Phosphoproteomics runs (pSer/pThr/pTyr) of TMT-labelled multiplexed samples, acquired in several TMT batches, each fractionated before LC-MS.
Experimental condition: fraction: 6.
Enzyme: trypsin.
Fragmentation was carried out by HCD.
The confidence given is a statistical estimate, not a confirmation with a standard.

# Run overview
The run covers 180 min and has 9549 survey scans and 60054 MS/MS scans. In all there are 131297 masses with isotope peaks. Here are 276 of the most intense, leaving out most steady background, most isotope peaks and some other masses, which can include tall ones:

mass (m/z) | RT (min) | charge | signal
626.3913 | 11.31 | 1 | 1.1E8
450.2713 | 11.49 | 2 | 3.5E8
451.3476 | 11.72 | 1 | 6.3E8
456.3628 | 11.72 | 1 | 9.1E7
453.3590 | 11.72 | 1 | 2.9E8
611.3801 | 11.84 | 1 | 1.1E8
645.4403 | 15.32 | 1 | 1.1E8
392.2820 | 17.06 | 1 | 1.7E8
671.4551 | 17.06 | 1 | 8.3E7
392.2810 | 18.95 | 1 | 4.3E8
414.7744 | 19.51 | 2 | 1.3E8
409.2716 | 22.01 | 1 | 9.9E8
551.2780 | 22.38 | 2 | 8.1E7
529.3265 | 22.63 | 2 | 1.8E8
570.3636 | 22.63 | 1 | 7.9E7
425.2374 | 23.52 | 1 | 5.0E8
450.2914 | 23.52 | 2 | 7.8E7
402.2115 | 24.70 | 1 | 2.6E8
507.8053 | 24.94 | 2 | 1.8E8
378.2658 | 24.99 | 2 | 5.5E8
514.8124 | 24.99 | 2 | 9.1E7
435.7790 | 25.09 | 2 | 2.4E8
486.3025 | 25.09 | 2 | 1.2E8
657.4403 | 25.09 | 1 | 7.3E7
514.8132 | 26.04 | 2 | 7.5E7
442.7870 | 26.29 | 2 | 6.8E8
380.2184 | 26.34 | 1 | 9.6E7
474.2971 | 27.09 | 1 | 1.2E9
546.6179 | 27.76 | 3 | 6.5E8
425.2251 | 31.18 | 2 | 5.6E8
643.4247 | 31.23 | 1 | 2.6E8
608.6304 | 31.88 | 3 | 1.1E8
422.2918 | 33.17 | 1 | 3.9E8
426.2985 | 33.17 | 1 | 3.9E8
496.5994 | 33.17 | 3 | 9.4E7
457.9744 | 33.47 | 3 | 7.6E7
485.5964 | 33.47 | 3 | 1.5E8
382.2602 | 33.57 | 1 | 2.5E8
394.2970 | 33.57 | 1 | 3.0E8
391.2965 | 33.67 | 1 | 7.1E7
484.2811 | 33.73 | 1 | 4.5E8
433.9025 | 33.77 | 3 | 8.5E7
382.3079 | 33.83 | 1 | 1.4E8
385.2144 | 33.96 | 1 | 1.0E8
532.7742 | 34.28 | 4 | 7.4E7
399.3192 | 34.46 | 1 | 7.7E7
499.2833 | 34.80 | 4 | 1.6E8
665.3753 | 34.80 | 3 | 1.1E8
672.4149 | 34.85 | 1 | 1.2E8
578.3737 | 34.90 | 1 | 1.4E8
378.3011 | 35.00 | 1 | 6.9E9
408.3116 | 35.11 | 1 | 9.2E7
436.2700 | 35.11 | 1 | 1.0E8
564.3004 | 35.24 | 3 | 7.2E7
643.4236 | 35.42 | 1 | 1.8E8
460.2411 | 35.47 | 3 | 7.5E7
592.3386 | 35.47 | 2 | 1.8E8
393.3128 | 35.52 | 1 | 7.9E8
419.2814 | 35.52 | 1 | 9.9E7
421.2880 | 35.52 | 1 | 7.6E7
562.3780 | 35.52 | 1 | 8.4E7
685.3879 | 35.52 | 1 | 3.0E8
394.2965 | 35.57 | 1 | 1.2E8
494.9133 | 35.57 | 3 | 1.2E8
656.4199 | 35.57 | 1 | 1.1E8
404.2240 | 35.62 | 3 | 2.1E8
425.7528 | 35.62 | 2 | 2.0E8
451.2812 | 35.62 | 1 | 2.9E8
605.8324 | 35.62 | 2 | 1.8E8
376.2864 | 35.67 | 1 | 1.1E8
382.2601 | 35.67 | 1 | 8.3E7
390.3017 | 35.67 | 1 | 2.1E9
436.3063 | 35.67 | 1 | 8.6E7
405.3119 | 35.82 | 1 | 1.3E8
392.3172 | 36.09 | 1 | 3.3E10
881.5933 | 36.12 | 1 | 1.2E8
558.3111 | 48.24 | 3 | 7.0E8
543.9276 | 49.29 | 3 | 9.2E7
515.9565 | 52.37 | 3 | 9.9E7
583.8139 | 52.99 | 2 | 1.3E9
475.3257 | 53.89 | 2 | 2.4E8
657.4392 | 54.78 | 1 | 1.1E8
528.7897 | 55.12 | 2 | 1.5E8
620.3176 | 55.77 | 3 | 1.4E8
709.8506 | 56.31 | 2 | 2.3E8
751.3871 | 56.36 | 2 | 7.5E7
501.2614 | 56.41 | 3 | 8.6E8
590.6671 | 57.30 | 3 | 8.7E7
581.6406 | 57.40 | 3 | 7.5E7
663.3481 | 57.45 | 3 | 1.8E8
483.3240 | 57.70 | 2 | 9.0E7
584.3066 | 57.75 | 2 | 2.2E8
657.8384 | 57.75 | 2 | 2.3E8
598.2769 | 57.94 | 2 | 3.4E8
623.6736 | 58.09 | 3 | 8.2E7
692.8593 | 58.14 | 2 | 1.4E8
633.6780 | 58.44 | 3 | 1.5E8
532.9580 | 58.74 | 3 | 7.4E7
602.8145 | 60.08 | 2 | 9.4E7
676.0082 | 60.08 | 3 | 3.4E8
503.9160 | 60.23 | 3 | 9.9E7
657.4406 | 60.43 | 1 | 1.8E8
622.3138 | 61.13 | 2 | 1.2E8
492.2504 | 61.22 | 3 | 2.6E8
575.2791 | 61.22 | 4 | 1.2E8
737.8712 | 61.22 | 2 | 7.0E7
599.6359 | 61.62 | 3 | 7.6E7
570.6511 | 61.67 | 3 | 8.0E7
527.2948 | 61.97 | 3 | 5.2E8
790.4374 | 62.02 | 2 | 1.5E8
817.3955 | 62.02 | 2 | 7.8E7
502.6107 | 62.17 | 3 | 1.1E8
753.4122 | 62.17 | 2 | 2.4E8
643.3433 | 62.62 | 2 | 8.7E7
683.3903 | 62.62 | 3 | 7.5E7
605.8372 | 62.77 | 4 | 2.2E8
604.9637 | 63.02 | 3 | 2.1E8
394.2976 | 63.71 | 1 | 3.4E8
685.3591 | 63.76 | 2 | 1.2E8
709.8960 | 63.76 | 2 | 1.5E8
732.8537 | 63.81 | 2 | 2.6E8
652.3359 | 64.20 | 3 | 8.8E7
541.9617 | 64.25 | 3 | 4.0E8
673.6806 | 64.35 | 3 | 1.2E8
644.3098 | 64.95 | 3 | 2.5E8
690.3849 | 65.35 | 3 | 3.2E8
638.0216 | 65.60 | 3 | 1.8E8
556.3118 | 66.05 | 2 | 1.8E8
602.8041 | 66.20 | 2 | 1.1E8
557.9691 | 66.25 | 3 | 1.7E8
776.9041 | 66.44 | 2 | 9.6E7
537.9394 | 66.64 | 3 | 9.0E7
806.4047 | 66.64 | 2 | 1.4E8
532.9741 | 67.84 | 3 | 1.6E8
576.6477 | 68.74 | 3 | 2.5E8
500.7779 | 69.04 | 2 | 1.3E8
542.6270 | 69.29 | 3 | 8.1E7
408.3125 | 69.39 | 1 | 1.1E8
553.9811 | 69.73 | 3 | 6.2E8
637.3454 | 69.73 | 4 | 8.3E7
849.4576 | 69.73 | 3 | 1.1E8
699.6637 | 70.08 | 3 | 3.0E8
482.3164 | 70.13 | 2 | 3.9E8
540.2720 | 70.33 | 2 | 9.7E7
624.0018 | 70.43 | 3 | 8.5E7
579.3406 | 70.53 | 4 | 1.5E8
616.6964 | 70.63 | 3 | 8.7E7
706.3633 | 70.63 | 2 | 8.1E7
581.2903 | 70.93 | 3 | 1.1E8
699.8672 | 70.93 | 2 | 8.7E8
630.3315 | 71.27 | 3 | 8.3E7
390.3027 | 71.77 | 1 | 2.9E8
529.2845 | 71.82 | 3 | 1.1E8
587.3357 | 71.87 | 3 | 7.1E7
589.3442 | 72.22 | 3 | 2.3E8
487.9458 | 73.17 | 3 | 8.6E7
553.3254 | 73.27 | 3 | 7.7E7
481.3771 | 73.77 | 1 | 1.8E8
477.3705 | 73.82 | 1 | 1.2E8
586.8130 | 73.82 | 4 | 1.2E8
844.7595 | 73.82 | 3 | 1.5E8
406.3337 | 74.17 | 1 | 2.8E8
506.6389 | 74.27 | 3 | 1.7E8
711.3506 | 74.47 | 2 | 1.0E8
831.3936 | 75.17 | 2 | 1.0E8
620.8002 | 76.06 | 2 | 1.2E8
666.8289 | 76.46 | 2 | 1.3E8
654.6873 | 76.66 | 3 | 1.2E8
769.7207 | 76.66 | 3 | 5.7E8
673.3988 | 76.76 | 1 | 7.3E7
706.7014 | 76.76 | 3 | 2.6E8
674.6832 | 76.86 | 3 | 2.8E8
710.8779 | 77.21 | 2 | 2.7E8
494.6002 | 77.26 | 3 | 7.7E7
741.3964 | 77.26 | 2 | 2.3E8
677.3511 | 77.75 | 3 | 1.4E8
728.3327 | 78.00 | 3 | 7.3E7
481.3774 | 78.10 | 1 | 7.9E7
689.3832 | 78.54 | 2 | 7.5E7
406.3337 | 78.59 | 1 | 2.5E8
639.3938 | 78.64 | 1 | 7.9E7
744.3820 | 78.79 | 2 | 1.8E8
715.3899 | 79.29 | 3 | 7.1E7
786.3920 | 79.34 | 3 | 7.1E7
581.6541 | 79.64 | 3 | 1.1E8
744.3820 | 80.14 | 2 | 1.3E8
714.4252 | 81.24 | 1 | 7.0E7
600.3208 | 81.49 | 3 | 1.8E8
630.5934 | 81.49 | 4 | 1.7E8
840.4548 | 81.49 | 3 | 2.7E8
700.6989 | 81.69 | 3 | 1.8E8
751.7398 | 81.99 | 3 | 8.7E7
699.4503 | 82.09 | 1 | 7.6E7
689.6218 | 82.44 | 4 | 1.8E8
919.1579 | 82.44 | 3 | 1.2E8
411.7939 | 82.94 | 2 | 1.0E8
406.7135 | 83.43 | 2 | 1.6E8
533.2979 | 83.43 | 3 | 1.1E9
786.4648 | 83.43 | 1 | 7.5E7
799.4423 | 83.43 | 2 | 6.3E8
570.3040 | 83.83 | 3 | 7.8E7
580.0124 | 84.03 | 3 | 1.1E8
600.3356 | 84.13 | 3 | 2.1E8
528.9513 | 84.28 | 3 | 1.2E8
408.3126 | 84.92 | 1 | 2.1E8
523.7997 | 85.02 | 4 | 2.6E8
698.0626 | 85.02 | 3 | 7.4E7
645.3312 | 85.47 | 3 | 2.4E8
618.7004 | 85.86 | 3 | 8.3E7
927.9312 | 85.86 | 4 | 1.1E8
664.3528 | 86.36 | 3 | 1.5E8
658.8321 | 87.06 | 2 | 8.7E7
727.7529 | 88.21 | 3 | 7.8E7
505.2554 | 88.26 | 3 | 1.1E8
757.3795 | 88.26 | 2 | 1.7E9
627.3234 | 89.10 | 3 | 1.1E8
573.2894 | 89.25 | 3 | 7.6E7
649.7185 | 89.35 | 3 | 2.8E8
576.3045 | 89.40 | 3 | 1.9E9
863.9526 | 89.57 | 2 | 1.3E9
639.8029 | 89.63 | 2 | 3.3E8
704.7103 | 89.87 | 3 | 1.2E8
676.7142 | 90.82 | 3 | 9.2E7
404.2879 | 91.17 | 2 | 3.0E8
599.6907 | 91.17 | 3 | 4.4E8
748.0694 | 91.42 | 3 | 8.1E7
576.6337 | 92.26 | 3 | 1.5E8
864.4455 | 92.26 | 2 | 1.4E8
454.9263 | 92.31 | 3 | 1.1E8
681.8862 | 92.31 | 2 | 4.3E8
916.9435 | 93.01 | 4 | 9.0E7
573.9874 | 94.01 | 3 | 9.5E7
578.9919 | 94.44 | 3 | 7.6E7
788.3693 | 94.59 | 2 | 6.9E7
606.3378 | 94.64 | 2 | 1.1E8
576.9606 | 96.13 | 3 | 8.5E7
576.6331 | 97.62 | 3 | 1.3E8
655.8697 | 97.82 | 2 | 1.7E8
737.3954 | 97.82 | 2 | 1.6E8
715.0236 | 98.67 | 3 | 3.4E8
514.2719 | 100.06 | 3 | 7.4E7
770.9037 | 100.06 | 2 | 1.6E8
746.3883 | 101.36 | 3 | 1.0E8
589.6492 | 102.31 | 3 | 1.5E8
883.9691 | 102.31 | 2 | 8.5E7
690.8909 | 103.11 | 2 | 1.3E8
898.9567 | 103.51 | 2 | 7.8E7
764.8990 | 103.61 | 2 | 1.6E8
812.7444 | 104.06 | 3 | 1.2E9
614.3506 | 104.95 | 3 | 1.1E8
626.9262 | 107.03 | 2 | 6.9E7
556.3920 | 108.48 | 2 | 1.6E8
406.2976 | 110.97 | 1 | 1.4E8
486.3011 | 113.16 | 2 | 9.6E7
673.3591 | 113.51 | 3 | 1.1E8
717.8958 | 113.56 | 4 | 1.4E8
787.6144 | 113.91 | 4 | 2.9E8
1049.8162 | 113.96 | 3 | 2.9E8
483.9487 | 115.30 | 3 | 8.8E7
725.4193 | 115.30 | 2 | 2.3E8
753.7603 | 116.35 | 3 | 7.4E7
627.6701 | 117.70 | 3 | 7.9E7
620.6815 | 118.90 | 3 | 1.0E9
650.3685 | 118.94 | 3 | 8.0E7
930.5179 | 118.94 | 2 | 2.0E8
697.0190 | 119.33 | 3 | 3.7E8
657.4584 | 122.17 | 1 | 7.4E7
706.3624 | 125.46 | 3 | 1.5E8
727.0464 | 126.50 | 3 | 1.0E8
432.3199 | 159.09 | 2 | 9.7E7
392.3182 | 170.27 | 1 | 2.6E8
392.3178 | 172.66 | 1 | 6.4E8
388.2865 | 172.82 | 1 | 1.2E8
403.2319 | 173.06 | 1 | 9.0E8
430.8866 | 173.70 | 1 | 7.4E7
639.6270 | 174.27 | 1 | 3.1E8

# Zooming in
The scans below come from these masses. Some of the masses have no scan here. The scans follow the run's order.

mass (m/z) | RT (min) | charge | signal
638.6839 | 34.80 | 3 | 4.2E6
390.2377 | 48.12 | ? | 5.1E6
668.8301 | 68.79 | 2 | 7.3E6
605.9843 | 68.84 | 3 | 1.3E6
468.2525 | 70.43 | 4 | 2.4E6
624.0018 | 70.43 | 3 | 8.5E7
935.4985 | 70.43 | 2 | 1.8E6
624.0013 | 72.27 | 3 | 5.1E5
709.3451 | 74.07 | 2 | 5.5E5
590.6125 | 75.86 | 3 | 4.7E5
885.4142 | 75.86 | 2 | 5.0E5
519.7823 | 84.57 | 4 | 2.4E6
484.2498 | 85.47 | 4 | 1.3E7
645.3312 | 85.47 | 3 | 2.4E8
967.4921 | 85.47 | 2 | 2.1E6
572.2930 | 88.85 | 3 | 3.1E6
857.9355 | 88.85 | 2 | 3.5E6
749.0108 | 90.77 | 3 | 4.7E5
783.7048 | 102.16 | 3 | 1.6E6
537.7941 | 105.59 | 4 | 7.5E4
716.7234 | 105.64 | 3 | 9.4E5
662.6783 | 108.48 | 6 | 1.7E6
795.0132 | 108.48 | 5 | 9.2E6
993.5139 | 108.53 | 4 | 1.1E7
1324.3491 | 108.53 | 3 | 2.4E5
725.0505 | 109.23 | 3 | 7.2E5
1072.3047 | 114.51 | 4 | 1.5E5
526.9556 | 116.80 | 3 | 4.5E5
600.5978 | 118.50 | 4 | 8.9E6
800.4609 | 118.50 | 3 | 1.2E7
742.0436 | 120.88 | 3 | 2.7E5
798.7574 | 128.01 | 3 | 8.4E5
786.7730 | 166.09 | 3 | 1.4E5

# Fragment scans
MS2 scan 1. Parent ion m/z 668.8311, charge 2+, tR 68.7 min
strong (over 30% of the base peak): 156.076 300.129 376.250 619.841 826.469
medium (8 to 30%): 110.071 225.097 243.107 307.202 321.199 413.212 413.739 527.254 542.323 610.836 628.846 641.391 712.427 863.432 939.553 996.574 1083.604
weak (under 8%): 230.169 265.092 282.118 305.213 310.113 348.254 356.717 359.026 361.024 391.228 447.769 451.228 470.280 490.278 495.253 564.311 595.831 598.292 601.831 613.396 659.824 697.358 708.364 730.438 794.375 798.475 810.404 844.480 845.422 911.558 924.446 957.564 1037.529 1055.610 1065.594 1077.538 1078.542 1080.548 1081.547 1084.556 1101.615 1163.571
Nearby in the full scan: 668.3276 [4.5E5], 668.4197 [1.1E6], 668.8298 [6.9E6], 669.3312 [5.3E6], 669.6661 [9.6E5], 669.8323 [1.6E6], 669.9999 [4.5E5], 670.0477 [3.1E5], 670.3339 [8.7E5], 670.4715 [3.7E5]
Potential peptides:
1. [TMTpro]-APS[Phospho]VANIGSH (confident, 99%)
Assigned peaks: 156.076 [y1] | 243.107 [y2] | 300.129 [y3] | 413.212 [y4] | 527.254 [y5] | 598.292 [y6] | 697.358 [y7] | 376.250 [b1] | 810.404 [b5] | 924.446 [b6] | 1037.529 [b7] | 225.097 [y2-H2O] | 282.118 [y3-H2O] | 863.432 [y9-H3PO4] | 542.323 [b3-H3PO4] | 641.391 [b4-H3PO4] | 712.427 [b5-H3PO4] | 826.469 [b6-H3PO4] | 939.553 [b7-H3PO4] | 996.574 [b8-H3PO4] | 1083.604 [b9-H3PO4] | 1163.571 [b9-H2O] | 348.254 [a1] | 619.841 [precursor-H3PO4^2] | 659.824 [precursor-H2O^2] | 110.071 [immonium H] | 305.213 [intact tag]

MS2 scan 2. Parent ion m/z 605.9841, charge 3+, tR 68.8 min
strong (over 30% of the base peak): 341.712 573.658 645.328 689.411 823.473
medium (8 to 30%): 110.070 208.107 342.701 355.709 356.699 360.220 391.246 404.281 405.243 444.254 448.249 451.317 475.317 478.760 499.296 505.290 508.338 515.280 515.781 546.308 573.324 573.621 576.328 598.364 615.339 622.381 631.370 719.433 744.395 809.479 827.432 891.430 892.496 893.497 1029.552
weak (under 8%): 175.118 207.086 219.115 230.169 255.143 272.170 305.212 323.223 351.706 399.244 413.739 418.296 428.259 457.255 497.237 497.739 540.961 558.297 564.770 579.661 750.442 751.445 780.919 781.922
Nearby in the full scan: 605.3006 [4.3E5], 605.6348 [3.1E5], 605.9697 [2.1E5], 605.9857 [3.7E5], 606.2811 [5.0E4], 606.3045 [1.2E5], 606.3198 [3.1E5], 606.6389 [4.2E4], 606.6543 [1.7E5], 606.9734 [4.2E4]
Potential peptides:
1. [TMTpro]-AEAIHS[Phospho]PQVAGVPR (confident, 99%)
Assigned peaks: 175.118 [y1] | 272.170 [y2] | 428.259 [y4] | 499.296 [y5] | 598.364 [y6] | 823.473 [y8] | 505.290 [b2] | 576.328 [b3] | 689.411 [b4] | 413.739 [b5^2] | 497.237 [b6^2] | 255.143 [y2-NH3] | 892.496 [y9-H3PO4] | 1029.552 [y10-H3PO4] | 515.280 [y10-H3PO4^2] | 448.249 [b6-H3PO4^2] | 573.324 [precursor-H3PO4^3] | 110.070 [immonium H] | 305.212 [intact tag] | 497.739 [b6^2 iso1] | 515.781 [y10-H3PO4^2 iso1]

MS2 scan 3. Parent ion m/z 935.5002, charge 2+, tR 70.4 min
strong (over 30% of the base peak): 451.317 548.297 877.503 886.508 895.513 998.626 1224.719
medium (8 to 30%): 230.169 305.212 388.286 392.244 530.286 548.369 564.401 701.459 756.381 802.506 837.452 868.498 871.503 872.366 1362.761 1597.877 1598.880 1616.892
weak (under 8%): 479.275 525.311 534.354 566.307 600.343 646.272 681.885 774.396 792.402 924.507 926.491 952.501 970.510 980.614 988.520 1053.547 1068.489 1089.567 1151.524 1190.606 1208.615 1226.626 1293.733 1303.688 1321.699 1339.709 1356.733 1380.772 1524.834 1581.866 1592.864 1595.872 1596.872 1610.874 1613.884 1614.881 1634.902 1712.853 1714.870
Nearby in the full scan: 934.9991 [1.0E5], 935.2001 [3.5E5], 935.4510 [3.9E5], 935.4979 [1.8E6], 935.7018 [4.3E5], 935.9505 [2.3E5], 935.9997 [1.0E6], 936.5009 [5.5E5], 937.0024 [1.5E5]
Potential peptides:
1. [TMTpro]-SSS[Phospho]PEPVTHLK[TMTpro] (confident, 99%)
Assigned peaks: 451.317 [y1] | 564.401 [y2] | 701.459 [y3] | 802.506 [y4] | 998.626 [y6] | 1224.719 [y8] | 392.244 [b1] | 479.275 [b2] | 646.272 [b3] | 872.366 [b5] | 1068.489 [b7] | 980.614 [y6-H2O] | 1293.733 [y9-H3PO4] | 1380.772 [y10-H3PO4] | 548.297 [b3-H3PO4] | 774.396 [b5-H3PO4] | 970.510 [b7-H3PO4] | 1151.524 [b8-H2O] | 1208.615 [b9-H3PO4] | 1321.699 [b10-H3PO4] | 886.508 [precursor-H3PO4^2] | 926.491 [precursor-H2O^2] | 305.212 [intact tag]

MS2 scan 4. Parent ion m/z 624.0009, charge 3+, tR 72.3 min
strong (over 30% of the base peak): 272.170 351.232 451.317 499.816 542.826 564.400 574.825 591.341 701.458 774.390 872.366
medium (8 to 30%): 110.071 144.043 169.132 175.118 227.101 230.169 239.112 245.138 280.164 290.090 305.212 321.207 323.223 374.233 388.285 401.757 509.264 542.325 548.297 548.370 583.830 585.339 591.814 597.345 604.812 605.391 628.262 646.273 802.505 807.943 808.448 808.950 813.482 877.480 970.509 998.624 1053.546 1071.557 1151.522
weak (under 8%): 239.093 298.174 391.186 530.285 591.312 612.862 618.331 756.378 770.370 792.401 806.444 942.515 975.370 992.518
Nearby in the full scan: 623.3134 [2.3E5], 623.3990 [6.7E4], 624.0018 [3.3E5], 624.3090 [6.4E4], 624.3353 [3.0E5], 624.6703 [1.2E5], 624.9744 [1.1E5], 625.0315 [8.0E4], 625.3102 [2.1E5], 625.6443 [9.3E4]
Same neutral mass as scan 3, at another charge, but 2 min later. A modification may sit on another residue here, which would move the fragments between the two sites. Shared peaks include that scan's b3, b5, y1, y2, y3, y4 and y6.
Potential peptides:
1. [TMTpro]-S[Phospho]SSPEPVTHLK[TMTpro] (likely, 80%)
2. [TMTpro]-SS[Phospho]SPEPVTHLK[TMTpro] (unlikely, 10%)
3. [TMTpro]-SSS[Phospho]PEPVTHLK[TMTpro] (unlikely, 10%)
Assigned peaks (best match): 451.317 [y1] | 564.400 [y2] | 701.458 [y3] | 351.232 [y3^2] | 802.505 [y4] | 401.757 [y4^2] | 998.624 [y6] | 499.816 [y6^2] | 612.862 [y8^2] | 646.273 [b3] | 872.366 [b5] | 548.297 [b3-H3PO4] | 628.262 [b3-H2O] | 774.390 [b5-H3PO4] | 970.509 [b7-H3PO4] | 1071.557 [b8-H3PO4] | 1151.522 [b8-H2O] | 604.812 [b9-H3PO4^2] | 591.341 [precursor-H3PO4^3] | 227.101 [internal PE] | 239.112 [internal TH] | 280.164 [internal PVT-H2O] | 298.174 [internal PVT] | 110.071 [immonium H] | 305.212 [intact tag]

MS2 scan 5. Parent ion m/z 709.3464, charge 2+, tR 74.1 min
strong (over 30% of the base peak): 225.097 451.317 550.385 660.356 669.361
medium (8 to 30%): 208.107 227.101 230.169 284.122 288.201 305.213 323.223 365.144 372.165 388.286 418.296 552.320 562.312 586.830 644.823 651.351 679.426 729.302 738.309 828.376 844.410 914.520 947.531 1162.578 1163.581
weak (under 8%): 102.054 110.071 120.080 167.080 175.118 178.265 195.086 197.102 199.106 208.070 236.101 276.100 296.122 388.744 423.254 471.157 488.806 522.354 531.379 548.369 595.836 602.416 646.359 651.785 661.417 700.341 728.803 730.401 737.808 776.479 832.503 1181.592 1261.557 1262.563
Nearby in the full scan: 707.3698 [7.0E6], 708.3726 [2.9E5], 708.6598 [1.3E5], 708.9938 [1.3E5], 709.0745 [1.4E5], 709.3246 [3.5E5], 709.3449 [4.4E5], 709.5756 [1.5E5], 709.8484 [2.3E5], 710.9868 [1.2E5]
Potential peptides:
1. [TMTpro]-ILATEDRS[Phospho]E (probable, 85%)
Assigned peaks: 471.157 [y3] | 418.296 [b1] | 531.379 [b2] | 602.416 [b3] | 832.503 [b5] | 947.531 [b6] | 552.320 [b7^2] | 586.830 [b8-H3PO4^2] | 660.356 [precursor-H3PO4^2] | 700.341 [precursor-H2O^2] | 102.054 [immonium E] | 305.213 [intact tag]

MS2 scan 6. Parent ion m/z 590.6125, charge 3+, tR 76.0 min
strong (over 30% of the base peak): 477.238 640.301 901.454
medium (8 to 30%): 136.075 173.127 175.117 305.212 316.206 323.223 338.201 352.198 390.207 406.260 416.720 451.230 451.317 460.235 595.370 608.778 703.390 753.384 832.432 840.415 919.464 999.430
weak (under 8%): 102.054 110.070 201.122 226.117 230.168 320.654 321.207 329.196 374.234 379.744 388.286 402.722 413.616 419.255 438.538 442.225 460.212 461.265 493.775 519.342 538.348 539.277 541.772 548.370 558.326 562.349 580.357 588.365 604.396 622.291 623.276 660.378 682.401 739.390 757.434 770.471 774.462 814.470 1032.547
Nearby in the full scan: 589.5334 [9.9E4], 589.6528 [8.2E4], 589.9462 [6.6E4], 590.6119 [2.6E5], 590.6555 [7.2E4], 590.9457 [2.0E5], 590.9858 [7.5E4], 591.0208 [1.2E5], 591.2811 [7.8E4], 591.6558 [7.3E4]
Potential peptides:
1. [TMTpro]-TLS[Phospho]DESIYSSQR (confident, 98%)
Assigned peaks: 175.117 [y1] | 390.207 [y3] | 477.238 [y4] | 640.301 [y5] | 320.654 [y5^2] | 753.384 [y6] | 840.415 [y7] | 406.260 [b1] | 519.342 [b2] | 460.212 [y4-NH3] | 622.291 [y5-H2O] | 623.276 [y5-NH3] | 588.365 [b3-H3PO4] | 703.390 [b4-H3PO4] | 832.432 [b5-H3PO4] | 919.464 [b6-H3PO4] | 999.430 [b6-H2O] | 1032.547 [b7-H3PO4] | 173.127 [internal SI-CO] | 201.122 [internal SI] | 102.054 [immonium E] | 136.075 [immonium Y] | 305.212 [intact tag]

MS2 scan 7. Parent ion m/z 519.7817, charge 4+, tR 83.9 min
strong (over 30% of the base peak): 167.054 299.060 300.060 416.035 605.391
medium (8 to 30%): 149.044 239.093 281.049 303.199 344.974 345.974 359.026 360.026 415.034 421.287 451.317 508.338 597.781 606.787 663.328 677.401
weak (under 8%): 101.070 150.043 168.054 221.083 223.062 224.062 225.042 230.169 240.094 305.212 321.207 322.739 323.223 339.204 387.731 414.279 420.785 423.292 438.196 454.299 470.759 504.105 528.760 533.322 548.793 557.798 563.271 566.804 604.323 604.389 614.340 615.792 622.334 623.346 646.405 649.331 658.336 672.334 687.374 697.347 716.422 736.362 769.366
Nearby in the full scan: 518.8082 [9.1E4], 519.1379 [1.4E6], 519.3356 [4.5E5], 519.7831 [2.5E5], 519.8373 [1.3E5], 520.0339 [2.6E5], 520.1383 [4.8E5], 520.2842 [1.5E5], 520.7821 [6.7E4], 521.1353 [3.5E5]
Potential peptides:
1. [TMTpro]-RFS[Phospho]PPSSSLQPGK[TMTpro] (probable, 95%)
Assigned peaks: 451.317 [y1] | 508.338 [y2] | 605.391 [y3] | 303.199 [y3^2] | 528.760 [b6^2] | 615.792 [b8^2] | 672.334 [b9^2] | 736.362 [b10^2] | 716.422 [y4-NH3] | 677.401 [b3-H3PO4] | 339.204 [b3-H3PO4^2] | 387.731 [b4-H3PO4^2] | 563.271 [b7-H2O^2] | 566.804 [b8-H3PO4^2] | 606.787 [b8-H2O^2] | 623.346 [b9-H3PO4^2] | 663.328 [b9-H2O^2] | 687.374 [b10-H3PO4^2] | 101.070 [immonium Q] | 305.212 [intact tag]

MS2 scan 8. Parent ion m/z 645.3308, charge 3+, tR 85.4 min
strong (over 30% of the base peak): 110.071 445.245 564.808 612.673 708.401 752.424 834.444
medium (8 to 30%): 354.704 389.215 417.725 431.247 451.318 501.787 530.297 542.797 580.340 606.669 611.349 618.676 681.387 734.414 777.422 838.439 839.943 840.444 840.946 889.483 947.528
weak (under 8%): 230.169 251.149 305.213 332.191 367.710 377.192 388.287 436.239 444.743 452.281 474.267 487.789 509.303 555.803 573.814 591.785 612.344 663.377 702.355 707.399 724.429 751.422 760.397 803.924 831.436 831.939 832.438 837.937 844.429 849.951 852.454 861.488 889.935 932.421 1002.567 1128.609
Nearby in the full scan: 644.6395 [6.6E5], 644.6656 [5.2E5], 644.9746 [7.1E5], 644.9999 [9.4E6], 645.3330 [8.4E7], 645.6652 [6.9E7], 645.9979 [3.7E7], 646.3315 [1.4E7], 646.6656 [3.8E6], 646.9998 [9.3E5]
Potential peptides:
1. [TMTpro]-FGATAHLGS[Phospho]PC[Carbamidomethyl]K[TMTpro] (confident, 99%)
Assigned peaks: 451.318 [y1] | 611.349 [y2] | 708.401 [y3] | 354.704 [y3^2] | 932.421 [y5] | 591.785 [y7^2] | 452.281 [b1] | 509.303 [b2] | 580.340 [b3] | 681.387 [b4] | 752.424 [b5] | 889.483 [b6] | 445.245 [b6^2] | 1002.567 [b7] | 501.787 [b7^2] | 530.297 [b8^2] | 777.422 [y4-H3PO4] | 389.215 [y4-H3PO4^2] | 834.444 [y5-H3PO4] | 417.725 [y5-H3PO4^2] | 947.528 [y6-H3PO4] | 474.267 [y6-H3PO4^2] | 542.797 [y7-H3PO4^2] | 663.377 [b4-H2O] | 734.414 [b5-H2O] | 436.239 [b6-H2O^2] | 1128.609 [b9-H3PO4] | 564.808 [b9-H3PO4^2] | 724.429 [a5] | 861.488 [a6] | 612.673 [precursor-H3PO4^3] | 251.149 [internal HL] | 110.071 [immonium H] | 305.213 [intact tag]

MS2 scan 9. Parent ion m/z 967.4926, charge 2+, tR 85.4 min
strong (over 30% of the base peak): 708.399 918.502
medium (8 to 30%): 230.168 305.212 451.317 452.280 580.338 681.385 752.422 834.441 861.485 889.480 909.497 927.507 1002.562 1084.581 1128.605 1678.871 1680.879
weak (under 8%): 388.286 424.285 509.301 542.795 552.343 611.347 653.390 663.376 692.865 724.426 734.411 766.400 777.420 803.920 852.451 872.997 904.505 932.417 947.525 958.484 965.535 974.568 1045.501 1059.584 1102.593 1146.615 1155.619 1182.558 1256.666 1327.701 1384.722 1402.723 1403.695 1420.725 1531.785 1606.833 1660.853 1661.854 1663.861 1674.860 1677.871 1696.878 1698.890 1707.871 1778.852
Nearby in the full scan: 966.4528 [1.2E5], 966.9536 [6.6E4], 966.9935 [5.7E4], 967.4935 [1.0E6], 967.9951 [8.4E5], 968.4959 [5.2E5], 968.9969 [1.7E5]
The same neutral mass as scan 8, in a different charge state and at about the same time. Shared peaks include scan 8's b4, b5, b6, b7, y1, y2, y3 and y5.
Potential peptides:
1. [TMTpro]-FGATAHLGS[Phospho]PC[Carbamidomethyl]K[TMTpro] (confident, 99%)
Assigned peaks: 451.317 [y1] | 611.347 [y2] | 708.399 [y3] | 932.417 [y5] | 1045.501 [y6] | 1182.558 [y7] | 452.280 [b1] | 509.301 [b2] | 580.338 [b3] | 681.385 [b4] | 752.422 [b5] | 889.480 [b6] | 1002.562 [b7] | 1059.584 [b8] | 777.420 [y4-H3PO4] | 834.441 [y5-H3PO4] | 947.525 [y6-H3PO4] | 1084.581 [y7-H3PO4] | 542.795 [y7-H3PO4^2] | 1155.619 [y8-H3PO4] | 1256.666 [y9-H3PO4] | 1327.701 [y10-H3PO4] | 1384.722 [y11-H3PO4] | 692.865 [y11-H3PO4^2] | 663.376 [b4-H2O] | 734.411 [b5-H2O] | 1128.605 [b9-H3PO4] | 424.285 [a1] | 552.343 [a3] | 653.390 [a4] | 724.426 [a5] | 861.485 [a6] | 974.568 [a7] | 918.502 [precursor-H3PO4^2] | 958.484 [precursor-H2O^2] | 305.212 [intact tag]

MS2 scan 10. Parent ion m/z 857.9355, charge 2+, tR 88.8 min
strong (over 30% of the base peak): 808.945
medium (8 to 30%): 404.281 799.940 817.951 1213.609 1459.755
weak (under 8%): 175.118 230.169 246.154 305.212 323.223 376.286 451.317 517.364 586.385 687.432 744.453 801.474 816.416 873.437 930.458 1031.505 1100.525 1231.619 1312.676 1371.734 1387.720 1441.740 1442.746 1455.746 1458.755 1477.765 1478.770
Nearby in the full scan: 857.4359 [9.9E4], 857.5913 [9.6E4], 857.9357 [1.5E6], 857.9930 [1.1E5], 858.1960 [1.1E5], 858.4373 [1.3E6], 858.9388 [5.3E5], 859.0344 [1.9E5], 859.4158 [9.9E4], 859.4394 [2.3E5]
Potential peptides:
1. [TMTpro]-VLS[Phospho]TGGPGSSLEAR (confident, 98%)
Assigned peaks: 175.118 [y1] | 246.154 [y2] | 816.416 [y8] | 873.437 [y9] | 930.458 [y10] | 1031.505 [y11] | 404.281 [b1] | 517.364 [b2] | 1100.525 [y12-H3PO4] | 1213.609 [y13-H3PO4] | 586.385 [b3-H3PO4] | 687.432 [b4-H3PO4] | 744.453 [b5-H3PO4] | 801.474 [b6-H3PO4] | 1371.734 [b12-H3PO4] | 376.286 [a1] | 808.945 [precursor-H3PO4^2] | 305.212 [intact tag]

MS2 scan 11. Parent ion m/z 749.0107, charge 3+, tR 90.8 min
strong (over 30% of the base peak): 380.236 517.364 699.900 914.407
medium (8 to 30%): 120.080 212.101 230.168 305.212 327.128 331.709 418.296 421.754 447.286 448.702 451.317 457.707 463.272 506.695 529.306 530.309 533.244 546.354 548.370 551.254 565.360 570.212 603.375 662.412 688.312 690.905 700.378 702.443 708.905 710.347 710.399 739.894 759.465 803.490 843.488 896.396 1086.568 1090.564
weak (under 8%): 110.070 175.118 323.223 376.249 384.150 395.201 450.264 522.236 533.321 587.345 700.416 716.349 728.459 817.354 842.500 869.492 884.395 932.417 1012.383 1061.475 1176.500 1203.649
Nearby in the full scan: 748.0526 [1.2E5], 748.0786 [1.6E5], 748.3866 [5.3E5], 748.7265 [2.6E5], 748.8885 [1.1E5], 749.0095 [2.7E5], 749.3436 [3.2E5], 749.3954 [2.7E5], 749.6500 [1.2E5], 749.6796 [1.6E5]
Potential peptides:
1. [TMTpro]-LVPNDGADFPEHS[Phospho]SYGR (possible, 55%)
2. [TMTpro]-LVPNDGADFPEHSS[Phospho]YGR (possible, 45%)
Assigned peaks (best match): 175.118 [y1] | 395.201 [y3] | 1012.383 [y8] | 506.695 [y8^2] | 418.296 [b1] | 517.364 [b2] | 728.459 [b4] | 843.488 [b5] | 1086.568 [b8] | 551.254 [y5-H3PO4] | 688.312 [y6-H3PO4] | 817.354 [y7-H3PO4] | 914.407 [y8-H3PO4] | 457.707 [y8-H3PO4^2] | 1061.475 [y9-H3PO4] | 1176.500 [y10-H3PO4] | 716.349 [precursor-H3PO4^3] | 327.128 [internal PND] | 384.150 [internal PNDG] | 570.212 [internal PNDGAD] | 110.070 [immonium H] | 120.080 [immonium F] | 305.212 [intact tag]

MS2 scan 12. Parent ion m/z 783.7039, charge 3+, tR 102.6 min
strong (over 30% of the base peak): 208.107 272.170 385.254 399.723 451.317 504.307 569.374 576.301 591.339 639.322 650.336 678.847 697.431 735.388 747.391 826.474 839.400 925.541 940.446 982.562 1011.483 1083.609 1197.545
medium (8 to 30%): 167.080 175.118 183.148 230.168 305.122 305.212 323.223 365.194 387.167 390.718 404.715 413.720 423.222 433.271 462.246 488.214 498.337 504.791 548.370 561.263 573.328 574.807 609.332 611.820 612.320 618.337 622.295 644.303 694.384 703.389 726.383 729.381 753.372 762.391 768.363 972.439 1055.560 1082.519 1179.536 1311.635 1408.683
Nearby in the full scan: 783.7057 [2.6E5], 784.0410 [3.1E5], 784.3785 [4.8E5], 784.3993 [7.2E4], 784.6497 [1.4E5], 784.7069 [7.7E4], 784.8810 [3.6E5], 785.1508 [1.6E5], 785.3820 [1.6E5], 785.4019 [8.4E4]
Potential peptides:
1. [TMTpro]-QASSS[Phospho]PPIDAATAEPYGFR (likely, 65%)
2. [TMTpro]-QASS[Phospho]SPPIDAATAEPYGFR (unlikely, 30%)
Assigned peaks (best match): 175.118 [y1] | 639.322 [y5] | 768.363 [y6] | 839.400 [y7] | 940.446 [y8] | 1011.483 [y9] | 1082.519 [y10] | 1197.545 [y11] | 433.271 [b1] | 504.307 [b2] | 591.339 [b3] | 622.295 [y5-NH3] | 1179.536 [y11-H2O] | 573.328 [b3-H2O] | 747.391 [b5-H3PO4] | 423.222 [internal PPID] | 305.212 [intact tag]

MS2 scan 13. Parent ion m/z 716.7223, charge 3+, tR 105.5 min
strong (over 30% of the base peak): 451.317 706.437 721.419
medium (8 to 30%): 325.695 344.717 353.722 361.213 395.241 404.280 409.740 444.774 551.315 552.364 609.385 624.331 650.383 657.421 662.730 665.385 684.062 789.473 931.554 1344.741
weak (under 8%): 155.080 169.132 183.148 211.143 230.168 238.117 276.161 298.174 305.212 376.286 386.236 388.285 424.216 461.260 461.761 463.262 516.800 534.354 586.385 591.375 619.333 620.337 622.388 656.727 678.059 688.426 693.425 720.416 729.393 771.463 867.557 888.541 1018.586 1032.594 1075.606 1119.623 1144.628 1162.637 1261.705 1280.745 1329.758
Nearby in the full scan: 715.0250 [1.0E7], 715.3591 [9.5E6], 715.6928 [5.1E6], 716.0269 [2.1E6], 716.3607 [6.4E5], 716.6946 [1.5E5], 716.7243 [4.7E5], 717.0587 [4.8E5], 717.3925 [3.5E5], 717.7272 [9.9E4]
Potential peptides:
1. [TMTpro]-VM[Oxidation]VAPLSGSVT[Phospho]PGTK[TMTpro] (confident, 99%)
Assigned peaks: 451.317 [y1] | 552.364 [y2] | 609.385 [y3] | 706.437 [y4] | 353.722 [y4^2] | 404.280 [b1] | 551.315 [b2] | 650.383 [b3] | 721.419 [b4] | 931.554 [b6] | 1018.586 [b7] | 1075.606 [b8] | 1162.637 [b9] | 1261.705 [b10] | 534.354 [y2-H2O] | 591.375 [y3-H2O] | 688.426 [y4-H2O] | 344.717 [y4-H2O^2] | 789.473 [y5-H3PO4] | 395.241 [y5-H3PO4^2] | 888.541 [y6-H3PO4] | 444.774 [y6-H3PO4^2] | 1032.594 [y8-H3PO4] | 516.800 [y8-H3PO4^2] | 1119.623 [y9-H3PO4] | 1329.758 [y11-H3PO4] | 665.385 [y11-H3PO4^2] | 586.385 [b3-CH4SO] | 657.421 [b4-CH4SO] | 867.557 [b6-CH4SO] | 1144.628 [b9-H2O] | 1344.741 [b11-H3PO4] | 376.286 [a1] | 622.388 [a3] | 693.425 [a4] | 684.062 [precursor-H3PO4^3] | 155.080 [internal PG] | 183.148 [internal PL-CO] | 211.143 [internal PL] | 298.174 [internal PLS] | 305.212 [intact tag]

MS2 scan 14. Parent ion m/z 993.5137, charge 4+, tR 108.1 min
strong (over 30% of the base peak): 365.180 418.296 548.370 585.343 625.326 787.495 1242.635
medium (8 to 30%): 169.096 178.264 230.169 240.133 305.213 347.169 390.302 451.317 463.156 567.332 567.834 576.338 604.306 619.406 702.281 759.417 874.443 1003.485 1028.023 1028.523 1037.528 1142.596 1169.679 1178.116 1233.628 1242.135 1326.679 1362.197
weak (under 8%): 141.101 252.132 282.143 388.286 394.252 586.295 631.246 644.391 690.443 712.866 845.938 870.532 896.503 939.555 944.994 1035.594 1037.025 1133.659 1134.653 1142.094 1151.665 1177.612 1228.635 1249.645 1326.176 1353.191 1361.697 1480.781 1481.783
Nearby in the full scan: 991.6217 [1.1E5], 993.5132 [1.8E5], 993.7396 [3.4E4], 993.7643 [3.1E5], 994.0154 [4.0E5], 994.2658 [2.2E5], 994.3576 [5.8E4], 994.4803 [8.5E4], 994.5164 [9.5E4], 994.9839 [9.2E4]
Potential peptides:
1. [TMTpro]-LPEDDEPPARPPAPAGASPLAEPAAPPST[Phospho]PAAPK[TMTpro] (probable, 85%)
2. [TMTpro]-LPEDDEPPARPPAPAGASPLAEPAAPPS[Phospho]TPAAPK[TMTpro] (unlikely, 10%)
Assigned peaks (best match): 451.317 [y1] | 548.370 [y2] | 619.406 [y3] | 690.443 [y4] | 787.495 [y5] | 394.252 [y5^2] | 1249.645 [y9] | 625.326 [y9^2] | 418.296 [b1] | 644.391 [b3] | 759.417 [b4] | 874.443 [b5] | 1003.485 [b6] | 712.866 [b10^2] | 1037.025 [b18^2] | 1142.094 [b20^2] | 1177.612 [b21^2] | 1242.135 [b22^2] | 1326.176 [b24^2] | 1361.697 [b25^2] | 870.532 [y6-H3PO4] | 1037.528 [y7-H2O] | 1151.665 [y9-H3PO4] | 576.338 [y9-H3PO4^2] | 1028.023 [b18-H2O^2] | 1028.523 [b18-NH3^2] | 1233.628 [b22-NH3^2] | 1353.191 [b25-NH3^2] | 390.302 [a1] | 141.101 [internal PA-CO] | 169.096 [internal PA] | 240.133 [internal APA] | 282.143 [internal PPS] | 463.156 [internal PPST[Phospho]] | 631.246 [internal PPST[Phospho]PA] | 305.213 [intact tag] | 1142.596 [b20^2 iso1] | 1178.116 [b21^2 iso1] | 1242.635 [b22^2 iso1]

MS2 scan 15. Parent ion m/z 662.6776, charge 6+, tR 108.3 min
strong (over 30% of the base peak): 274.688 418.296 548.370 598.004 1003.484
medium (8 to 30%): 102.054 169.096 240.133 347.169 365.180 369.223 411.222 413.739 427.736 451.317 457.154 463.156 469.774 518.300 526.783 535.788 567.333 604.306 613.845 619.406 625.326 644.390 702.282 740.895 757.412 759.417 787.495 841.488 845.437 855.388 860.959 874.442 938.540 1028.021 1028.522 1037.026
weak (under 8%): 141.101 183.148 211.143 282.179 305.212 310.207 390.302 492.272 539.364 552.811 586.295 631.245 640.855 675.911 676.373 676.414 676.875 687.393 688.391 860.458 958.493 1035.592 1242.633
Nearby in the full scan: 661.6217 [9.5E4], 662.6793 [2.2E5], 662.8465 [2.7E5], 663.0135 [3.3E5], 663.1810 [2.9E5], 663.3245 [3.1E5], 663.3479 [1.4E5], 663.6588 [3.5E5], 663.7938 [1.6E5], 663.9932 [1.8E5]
The same neutral mass as scan 14, in a different charge state and at about the same time. The peaks in common include scan 14's b5, b6, b18^2, y1, y2, y3, y5 and y9^2.
Potential peptides:
1. [TMTpro]-LPEDDEPPARPPAPAGASPLAEPAAPPST[Phospho]PAAPK[TMTpro] (possible, 60%)
2. [TMTpro]-LPEDDEPPARPPAPAGASPLAEPAAPPS[Phospho]TPAAPK[TMTpro] (unlikely, 25%)
Assigned peaks (best match): 451.317 [y1] | 548.370 [y2] | 274.688 [y2^2] | 619.406 [y3] | 310.207 [y3^2] | 787.495 [y5] | 625.326 [y9^2] | 418.296 [b1] | 644.390 [b3] | 759.417 [b4] | 874.442 [b5] | 1003.484 [b6] | 845.437 [b13^2] | 1037.026 [b18^2] | 1028.021 [b18-H2O^2] | 1028.522 [b18-NH3^2] | 390.302 [a1] | 141.101 [internal PA-CO] | 169.096 [internal PA] | 183.148 [internal PL-CO] | 211.143 [internal PL] | 240.133 [internal APA] | 282.179 [internal PLA] | 411.222 [internal PLAE] | 457.154 [internal PEDD] | 463.156 [internal PPST[Phospho]] | 631.245 [internal PPST[Phospho]PA] | 102.054 [immonium E] | 305.212 [intact tag]

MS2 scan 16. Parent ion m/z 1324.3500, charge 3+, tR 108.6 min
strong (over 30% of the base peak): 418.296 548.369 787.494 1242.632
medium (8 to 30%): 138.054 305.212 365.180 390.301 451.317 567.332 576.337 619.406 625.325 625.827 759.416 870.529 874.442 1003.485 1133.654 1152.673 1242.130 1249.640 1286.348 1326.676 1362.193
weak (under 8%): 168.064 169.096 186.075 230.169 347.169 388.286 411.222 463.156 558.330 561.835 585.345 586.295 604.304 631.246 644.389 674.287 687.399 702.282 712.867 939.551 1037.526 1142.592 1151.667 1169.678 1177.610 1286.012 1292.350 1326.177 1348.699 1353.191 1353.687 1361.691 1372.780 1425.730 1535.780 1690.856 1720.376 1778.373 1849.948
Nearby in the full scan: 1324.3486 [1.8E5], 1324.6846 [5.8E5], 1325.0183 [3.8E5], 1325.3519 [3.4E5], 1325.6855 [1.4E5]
The same neutral mass as scan 14, in a different charge state and at about the same time. Shared peaks include scan 14's b24^2, b25^2, y1, y2, y3, y5, y9 and y9^2.
Potential peptides:
1. [TMTpro]-LPEDDEPPARPPAPAGASPLAEPAAPPST[Phospho]PAAPK[TMTpro] (likely, 80%)
2. [TMTpro]-LPEDDEPPARPPAPAGASPLAEPAAPPS[Phospho]TPAAPK[TMTpro] (unlikely, 10%)
Assigned peaks (best match): 451.317 [y1] | 548.369 [y2] | 619.406 [y3] | 787.494 [y5] | 1249.640 [y9] | 625.325 [y9^2] | 418.296 [b1] | 644.389 [b3] | 759.416 [b4] | 874.442 [b5] | 1003.485 [b6] | 712.867 [b10^2] | 1177.610 [b21^2] | 1242.130 [b22^2] | 1326.177 [b24^2] | 1361.691 [b25^2] | 870.529 [y6-H3PO4] | 1037.526 [y7-H2O] | 1151.667 [y9-H3PO4] | 576.337 [y9-H3PO4^2] | 1353.191 [b25-NH3^2] | 390.301 [a1] | 169.096 [internal PA] | 411.222 [internal PLAE] | 463.156 [internal PPST[Phospho]] | 631.246 [internal PPST[Phospho]PA] | 305.212 [intact tag] | 625.827 [y9^2 iso1] | 1152.673 [y9-H3PO4 iso1] | 1353.687 [b25-NH3^2 iso1] | 1362.193 [b25^2 iso1]

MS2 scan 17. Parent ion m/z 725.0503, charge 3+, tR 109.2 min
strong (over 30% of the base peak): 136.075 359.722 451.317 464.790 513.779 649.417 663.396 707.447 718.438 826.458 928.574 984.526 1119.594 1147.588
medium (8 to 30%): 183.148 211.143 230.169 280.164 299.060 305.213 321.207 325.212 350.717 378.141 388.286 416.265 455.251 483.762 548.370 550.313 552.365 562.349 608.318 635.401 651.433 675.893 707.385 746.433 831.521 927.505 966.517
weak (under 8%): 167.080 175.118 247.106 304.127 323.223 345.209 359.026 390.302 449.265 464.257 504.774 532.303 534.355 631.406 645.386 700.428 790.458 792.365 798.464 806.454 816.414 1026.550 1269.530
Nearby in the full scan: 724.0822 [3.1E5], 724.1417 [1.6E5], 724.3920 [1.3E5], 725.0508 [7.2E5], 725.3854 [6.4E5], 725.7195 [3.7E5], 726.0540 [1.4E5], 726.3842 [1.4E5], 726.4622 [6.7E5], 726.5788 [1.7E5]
Potential peptides:
1. [TMTpro]-GSTIYTGYPLS[Phospho]PTK[TMTpro] (confident, 99%)
Assigned peaks: 451.317 [y1] | 552.365 [y2] | 649.417 [y3] | 325.212 [y3^2] | 816.414 [y4] | 1026.550 [y6] | 513.779 [y6^2] | 449.265 [b2] | 550.313 [b3] | 663.396 [b4] | 826.458 [b5] | 927.505 [b6] | 984.526 [b7] | 1147.588 [b8] | 534.355 [y2-H2O] | 631.406 [y3-H2O] | 718.438 [y4-H3PO4] | 359.722 [y4-H3PO4^2] | 831.521 [y5-H3PO4] | 416.265 [y5-H3PO4^2] | 928.574 [y6-H3PO4] | 464.790 [y6-H3PO4^2] | 504.774 [y6-H2O^2] | 532.303 [b3-H2O] | 645.386 [b4-H2O] | 966.517 [b7-H2O] | 635.401 [a4] | 798.464 [a5] | 1119.594 [a8] | 183.148 [internal PL-CO] | 211.143 [internal PL] | 378.141 [internal PLS[Phospho]] | 136.075 [immonium Y] | 305.213 [intact tag]

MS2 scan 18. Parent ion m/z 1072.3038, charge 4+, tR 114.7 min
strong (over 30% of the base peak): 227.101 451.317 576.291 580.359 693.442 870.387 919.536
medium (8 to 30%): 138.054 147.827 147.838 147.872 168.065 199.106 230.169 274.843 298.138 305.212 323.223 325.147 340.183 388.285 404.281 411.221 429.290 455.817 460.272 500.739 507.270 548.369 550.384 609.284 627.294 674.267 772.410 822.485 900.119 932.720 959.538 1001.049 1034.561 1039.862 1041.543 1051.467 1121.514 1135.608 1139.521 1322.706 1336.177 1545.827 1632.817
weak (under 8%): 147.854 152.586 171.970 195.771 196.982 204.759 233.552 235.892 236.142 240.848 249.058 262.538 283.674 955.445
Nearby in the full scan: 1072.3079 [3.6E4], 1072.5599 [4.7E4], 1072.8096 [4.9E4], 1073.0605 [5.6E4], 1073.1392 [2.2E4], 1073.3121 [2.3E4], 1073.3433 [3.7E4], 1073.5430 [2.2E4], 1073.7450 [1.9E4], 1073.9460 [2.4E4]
Potential peptides:
1. [TMTpro]-SDS[Phospho]PVPTAPTSSGPK[TMTpro]PSTTSVAPELATDPELEK[TMTpro] (probable, 90%)
Assigned peaks: 451.317 [y1] | 580.359 [y2] | 693.442 [y3] | 822.485 [y4] | 919.536 [y5] | 460.272 [y5^2] | 1034.561 [y6] | 1135.608 [y7] | 1545.827 [y11] | 507.270 [b2] | 674.267 [b3] | 870.387 [b5] | 1139.521 [b8] | 576.291 [b3-H3PO4] | 772.410 [b5-H3PO4] | 1041.543 [b8-H3PO4] | 1121.514 [b8-H2O] | 199.106 [internal PT] | 227.101 [internal PE] | 298.138 [internal APE] | 340.183 [internal PEL] | 411.221 [internal APEL] | 627.294 [internal PELATD] | 305.212 [intact tag]

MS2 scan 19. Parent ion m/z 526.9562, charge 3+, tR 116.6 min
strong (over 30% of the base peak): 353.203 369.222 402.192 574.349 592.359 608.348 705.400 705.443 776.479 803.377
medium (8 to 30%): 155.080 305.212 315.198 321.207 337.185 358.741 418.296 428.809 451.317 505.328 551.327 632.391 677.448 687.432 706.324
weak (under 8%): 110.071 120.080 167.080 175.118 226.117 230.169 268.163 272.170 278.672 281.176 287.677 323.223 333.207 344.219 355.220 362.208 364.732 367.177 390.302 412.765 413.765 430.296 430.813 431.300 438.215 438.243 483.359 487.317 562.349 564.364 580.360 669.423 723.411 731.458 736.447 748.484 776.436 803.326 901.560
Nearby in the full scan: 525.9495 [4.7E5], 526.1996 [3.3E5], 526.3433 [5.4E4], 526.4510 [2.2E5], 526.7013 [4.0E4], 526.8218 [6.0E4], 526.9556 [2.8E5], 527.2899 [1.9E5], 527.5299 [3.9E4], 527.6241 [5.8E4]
Potential peptides:
1. [TMTpro]-ISSLAPGLS[Phospho]PPR (confident, 99%)
Assigned peaks: 175.118 [y1] | 272.170 [y2] | 369.222 [y3] | 706.324 [y6] | 803.377 [y7] | 402.192 [y7^2] | 418.296 [b1] | 505.328 [b2] | 592.359 [b3] | 705.443 [b4] | 776.479 [b5] | 438.243 [y4-H3PO4] | 551.327 [y5-H3PO4] | 608.348 [y6-H3PO4] | 705.400 [y7-H3PO4] | 353.203 [y7-H3PO4^2] | 776.436 [y8-H3PO4] | 487.317 [b2-H2O] | 574.349 [b3-H2O] | 687.432 [b4-H2O] | 390.302 [a1] | 564.364 [a3] | 677.448 [a4] | 748.484 [a5] | 155.080 [internal PG] | 226.117 [internal APG] | 268.163 [internal PGL] | 305.212 [intact tag]

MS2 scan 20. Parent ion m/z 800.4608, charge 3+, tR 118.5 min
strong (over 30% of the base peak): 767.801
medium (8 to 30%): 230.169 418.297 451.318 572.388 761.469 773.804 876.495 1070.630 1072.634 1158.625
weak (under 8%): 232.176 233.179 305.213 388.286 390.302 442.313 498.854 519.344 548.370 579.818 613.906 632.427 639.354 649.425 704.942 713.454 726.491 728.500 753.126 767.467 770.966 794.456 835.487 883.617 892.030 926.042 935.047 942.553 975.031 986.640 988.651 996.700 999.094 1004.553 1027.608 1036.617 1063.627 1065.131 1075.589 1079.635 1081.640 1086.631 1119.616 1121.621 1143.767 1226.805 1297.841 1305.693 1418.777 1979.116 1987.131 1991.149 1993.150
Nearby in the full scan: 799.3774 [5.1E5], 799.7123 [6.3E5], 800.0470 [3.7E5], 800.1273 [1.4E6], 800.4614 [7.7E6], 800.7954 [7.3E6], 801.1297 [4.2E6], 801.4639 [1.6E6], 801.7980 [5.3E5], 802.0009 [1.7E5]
Potential peptides:
1. [TMTpro]-LTLEDQAT[Phospho]FIK[TMTpro]K[TMTpro] (confident, 99%)
Assigned peaks: 451.318 [y1] | 883.617 [y2] | 442.313 [y2^2] | 996.700 [y3] | 498.854 [y3^2] | 1143.767 [y4] | 572.388 [y4^2] | 418.297 [b1] | 519.344 [b2] | 632.427 [b3] | 761.469 [b4] | 876.495 [b5] | 1004.553 [b6] | 1075.589 [b7] | 975.031 [b11^2] | 1226.805 [y5-H3PO4] | 613.906 [y5-H3PO4^2] | 1297.841 [y6-H3PO4] | 649.425 [y6-H3PO4^2] | 713.454 [y7-H3PO4^2] | 770.966 [y8-H3PO4^2] | 835.487 [y9-H3PO4^2] | 892.030 [y10-H3PO4^2] | 942.553 [y11-H3PO4^2] | 1158.625 [b8-H3PO4] | 1305.693 [b9-H3PO4] | 1418.777 [b10-H3PO4] | 926.042 [b11-H3PO4^2] | 390.302 [a1] | 767.801 [precursor-H3PO4^3] | 794.456 [precursor-H2O^3] | 305.213 [intact tag]

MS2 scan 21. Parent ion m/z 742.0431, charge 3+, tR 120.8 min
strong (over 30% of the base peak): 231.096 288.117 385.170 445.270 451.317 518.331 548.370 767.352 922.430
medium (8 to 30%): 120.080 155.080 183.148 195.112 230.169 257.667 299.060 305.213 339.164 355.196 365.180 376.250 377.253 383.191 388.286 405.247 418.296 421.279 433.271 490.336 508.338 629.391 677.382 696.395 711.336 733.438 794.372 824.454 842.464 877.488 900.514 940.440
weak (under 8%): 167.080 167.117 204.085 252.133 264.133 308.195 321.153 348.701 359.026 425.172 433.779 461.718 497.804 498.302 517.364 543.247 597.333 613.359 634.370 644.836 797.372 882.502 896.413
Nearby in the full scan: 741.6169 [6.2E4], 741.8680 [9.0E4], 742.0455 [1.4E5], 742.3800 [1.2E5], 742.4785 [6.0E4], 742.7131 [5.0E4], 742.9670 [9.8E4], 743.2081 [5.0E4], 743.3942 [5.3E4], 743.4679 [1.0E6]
Potential peptides:
1. [TMTpro]-AS[Phospho]PATQPPPLLPPSTPGPD (probable, 90%)
Assigned peaks: 231.096 [y2] | 288.117 [y3] | 385.170 [y4] | 767.352 [y8] | 376.250 [b1] | 543.247 [b2] | 711.336 [b4] | 940.440 [b6] | 445.270 [b2-H3PO4] | 613.359 [b4-H3PO4] | 794.372 [b5-H2O] | 842.464 [b6-H3PO4] | 922.430 [b6-H2O] | 155.080 [internal PG] | 167.117 [internal PP-CO] | 195.112 [internal PP] | 252.133 [internal PGP] | 308.195 [internal PPL] | 383.191 [internal PPST] | 405.247 [internal PPPL] | 421.279 [internal PPLL] | 518.331 [internal PPPLL] | 305.213 [intact tag]

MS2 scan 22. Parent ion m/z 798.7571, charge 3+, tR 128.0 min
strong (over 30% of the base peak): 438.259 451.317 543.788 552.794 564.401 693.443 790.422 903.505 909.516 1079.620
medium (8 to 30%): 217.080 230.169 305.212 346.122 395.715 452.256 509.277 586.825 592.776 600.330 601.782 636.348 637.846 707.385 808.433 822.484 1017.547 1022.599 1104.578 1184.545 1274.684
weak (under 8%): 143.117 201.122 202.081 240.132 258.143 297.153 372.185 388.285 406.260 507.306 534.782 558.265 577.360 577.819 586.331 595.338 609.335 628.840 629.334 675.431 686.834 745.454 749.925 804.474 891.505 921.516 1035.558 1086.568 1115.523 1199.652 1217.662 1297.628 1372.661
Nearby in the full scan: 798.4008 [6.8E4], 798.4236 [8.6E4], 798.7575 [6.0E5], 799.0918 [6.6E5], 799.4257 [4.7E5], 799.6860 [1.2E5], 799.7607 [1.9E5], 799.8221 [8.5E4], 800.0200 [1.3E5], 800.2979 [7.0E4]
Potential peptides: unidentified

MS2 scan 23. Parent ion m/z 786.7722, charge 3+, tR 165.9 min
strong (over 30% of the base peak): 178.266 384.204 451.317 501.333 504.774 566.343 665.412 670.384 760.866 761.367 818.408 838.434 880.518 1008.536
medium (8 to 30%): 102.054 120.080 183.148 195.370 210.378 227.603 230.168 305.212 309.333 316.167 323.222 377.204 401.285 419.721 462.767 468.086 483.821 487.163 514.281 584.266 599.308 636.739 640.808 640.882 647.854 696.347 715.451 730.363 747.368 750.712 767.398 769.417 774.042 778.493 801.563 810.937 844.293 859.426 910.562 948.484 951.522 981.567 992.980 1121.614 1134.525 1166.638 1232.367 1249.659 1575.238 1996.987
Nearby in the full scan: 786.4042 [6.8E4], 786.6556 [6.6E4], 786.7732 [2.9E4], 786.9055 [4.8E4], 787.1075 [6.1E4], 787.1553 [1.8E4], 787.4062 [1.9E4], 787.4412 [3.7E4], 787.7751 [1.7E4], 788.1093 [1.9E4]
Potential peptides:
1. [TMTpro]-LT[Phospho]PAAIGIANATPIPGDLLR (confident, 99%)
Assigned peaks: 401.285 [y3] | 670.384 [y6] | 880.518 [y8] | 981.567 [y9] | 1166.638 [y11] | 599.308 [b2] | 767.398 [b4] | 838.434 [b5] | 951.522 [b6] | 1008.536 [b7] | 1121.614 [b8] | 501.333 [b2-H3PO4] | 910.562 [b7-H3PO4] | 305.212 [intact tag]

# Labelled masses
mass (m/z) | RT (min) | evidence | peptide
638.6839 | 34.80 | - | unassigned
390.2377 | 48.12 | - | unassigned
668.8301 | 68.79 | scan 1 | [TMTpro]-APS[Phospho]VANIGSH
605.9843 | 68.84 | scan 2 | [TMTpro]-AEAIHS[Phospho]PQVAGVPR
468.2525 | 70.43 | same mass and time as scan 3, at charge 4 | [TMTpro]-SSS[Phospho]PEPVTHLK[TMTpro]
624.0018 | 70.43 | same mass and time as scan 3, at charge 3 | [TMTpro]-SSS[Phospho]PEPVTHLK[TMTpro]
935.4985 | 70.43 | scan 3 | [TMTpro]-SSS[Phospho]PEPVTHLK[TMTpro]
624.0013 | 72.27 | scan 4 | [TMTpro]-S[Phospho]SSPEPVTHLK[TMTpro] (site uncertain)
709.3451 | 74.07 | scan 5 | [TMTpro]-ILATEDRS[Phospho]E
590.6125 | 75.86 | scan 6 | [TMTpro]-TLS[Phospho]DESIYSSQR
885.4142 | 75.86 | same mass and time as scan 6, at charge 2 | [TMTpro]-TLS[Phospho]DESIYSSQR
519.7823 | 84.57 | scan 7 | [TMTpro]-RFS[Phospho]PPSSSLQPGK[TMTpro]
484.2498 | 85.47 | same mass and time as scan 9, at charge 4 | [TMTpro]-FGATAHLGS[Phospho]PC[Carbamidomethyl]K[TMTpro]
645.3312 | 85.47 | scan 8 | [TMTpro]-FGATAHLGS[Phospho]PC[Carbamidomethyl]K[TMTpro]
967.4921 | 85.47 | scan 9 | [TMTpro]-FGATAHLGS[Phospho]PC[Carbamidomethyl]K[TMTpro]
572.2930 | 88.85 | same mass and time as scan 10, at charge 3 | [TMTpro]-VLS[Phospho]TGGPGSSLEAR
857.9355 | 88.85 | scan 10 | [TMTpro]-VLS[Phospho]TGGPGSSLEAR
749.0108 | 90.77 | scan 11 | [TMTpro]-LVPNDGADFPEHS[Phospho]SYGR (site uncertain)
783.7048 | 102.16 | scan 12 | [TMTpro]-QASSS[Phospho]PPIDAATAEPYGFR (site uncertain)
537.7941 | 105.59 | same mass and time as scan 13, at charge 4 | [TMTpro]-VM[Oxidation]VAPLSGSVT[Phospho]PGTK[TMTpro]
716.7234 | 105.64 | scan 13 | [TMTpro]-VM[Oxidation]VAPLSGSVT[Phospho]PGTK[TMTpro]
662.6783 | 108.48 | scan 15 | [TMTpro]-LPEDDEPPARPPAPAGASPLAEPAAPPST[Phospho]PAAPK[TMTpro] (site uncertain)
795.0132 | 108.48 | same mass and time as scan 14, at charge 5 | [TMTpro]-LPEDDEPPARPPAPAGASPLAEPAAPPST[Phospho]PAAPK[TMTpro] (site uncertain)
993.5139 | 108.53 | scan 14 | [TMTpro]-LPEDDEPPARPPAPAGASPLAEPAAPPST[Phospho]PAAPK[TMTpro] (site uncertain)
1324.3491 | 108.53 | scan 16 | [TMTpro]-LPEDDEPPARPPAPAGASPLAEPAAPPST[Phospho]PAAPK[TMTpro] (site uncertain)
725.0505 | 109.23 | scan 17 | [TMTpro]-GSTIYTGYPLS[Phospho]PTK[TMTpro]
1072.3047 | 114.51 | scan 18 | [TMTpro]-SDS[Phospho]PVPTAPTSSGPK[TMTpro]PSTTSVAPELATDPELEK[TMTpro]
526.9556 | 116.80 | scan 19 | [TMTpro]-ISSLAPGLS[Phospho]PPR
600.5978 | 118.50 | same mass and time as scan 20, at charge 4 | [TMTpro]-LTLEDQAT[Phospho]FIK[TMTpro]K[TMTpro]
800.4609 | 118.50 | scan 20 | [TMTpro]-LTLEDQAT[Phospho]FIK[TMTpro]K[TMTpro]
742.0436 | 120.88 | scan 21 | [TMTpro]-AS[Phospho]PATQPPPLLPPSTPGPD
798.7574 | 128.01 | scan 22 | unassigned
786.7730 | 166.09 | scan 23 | [TMTpro]-LT[Phospho]PAAIGIANATPIPGDLLR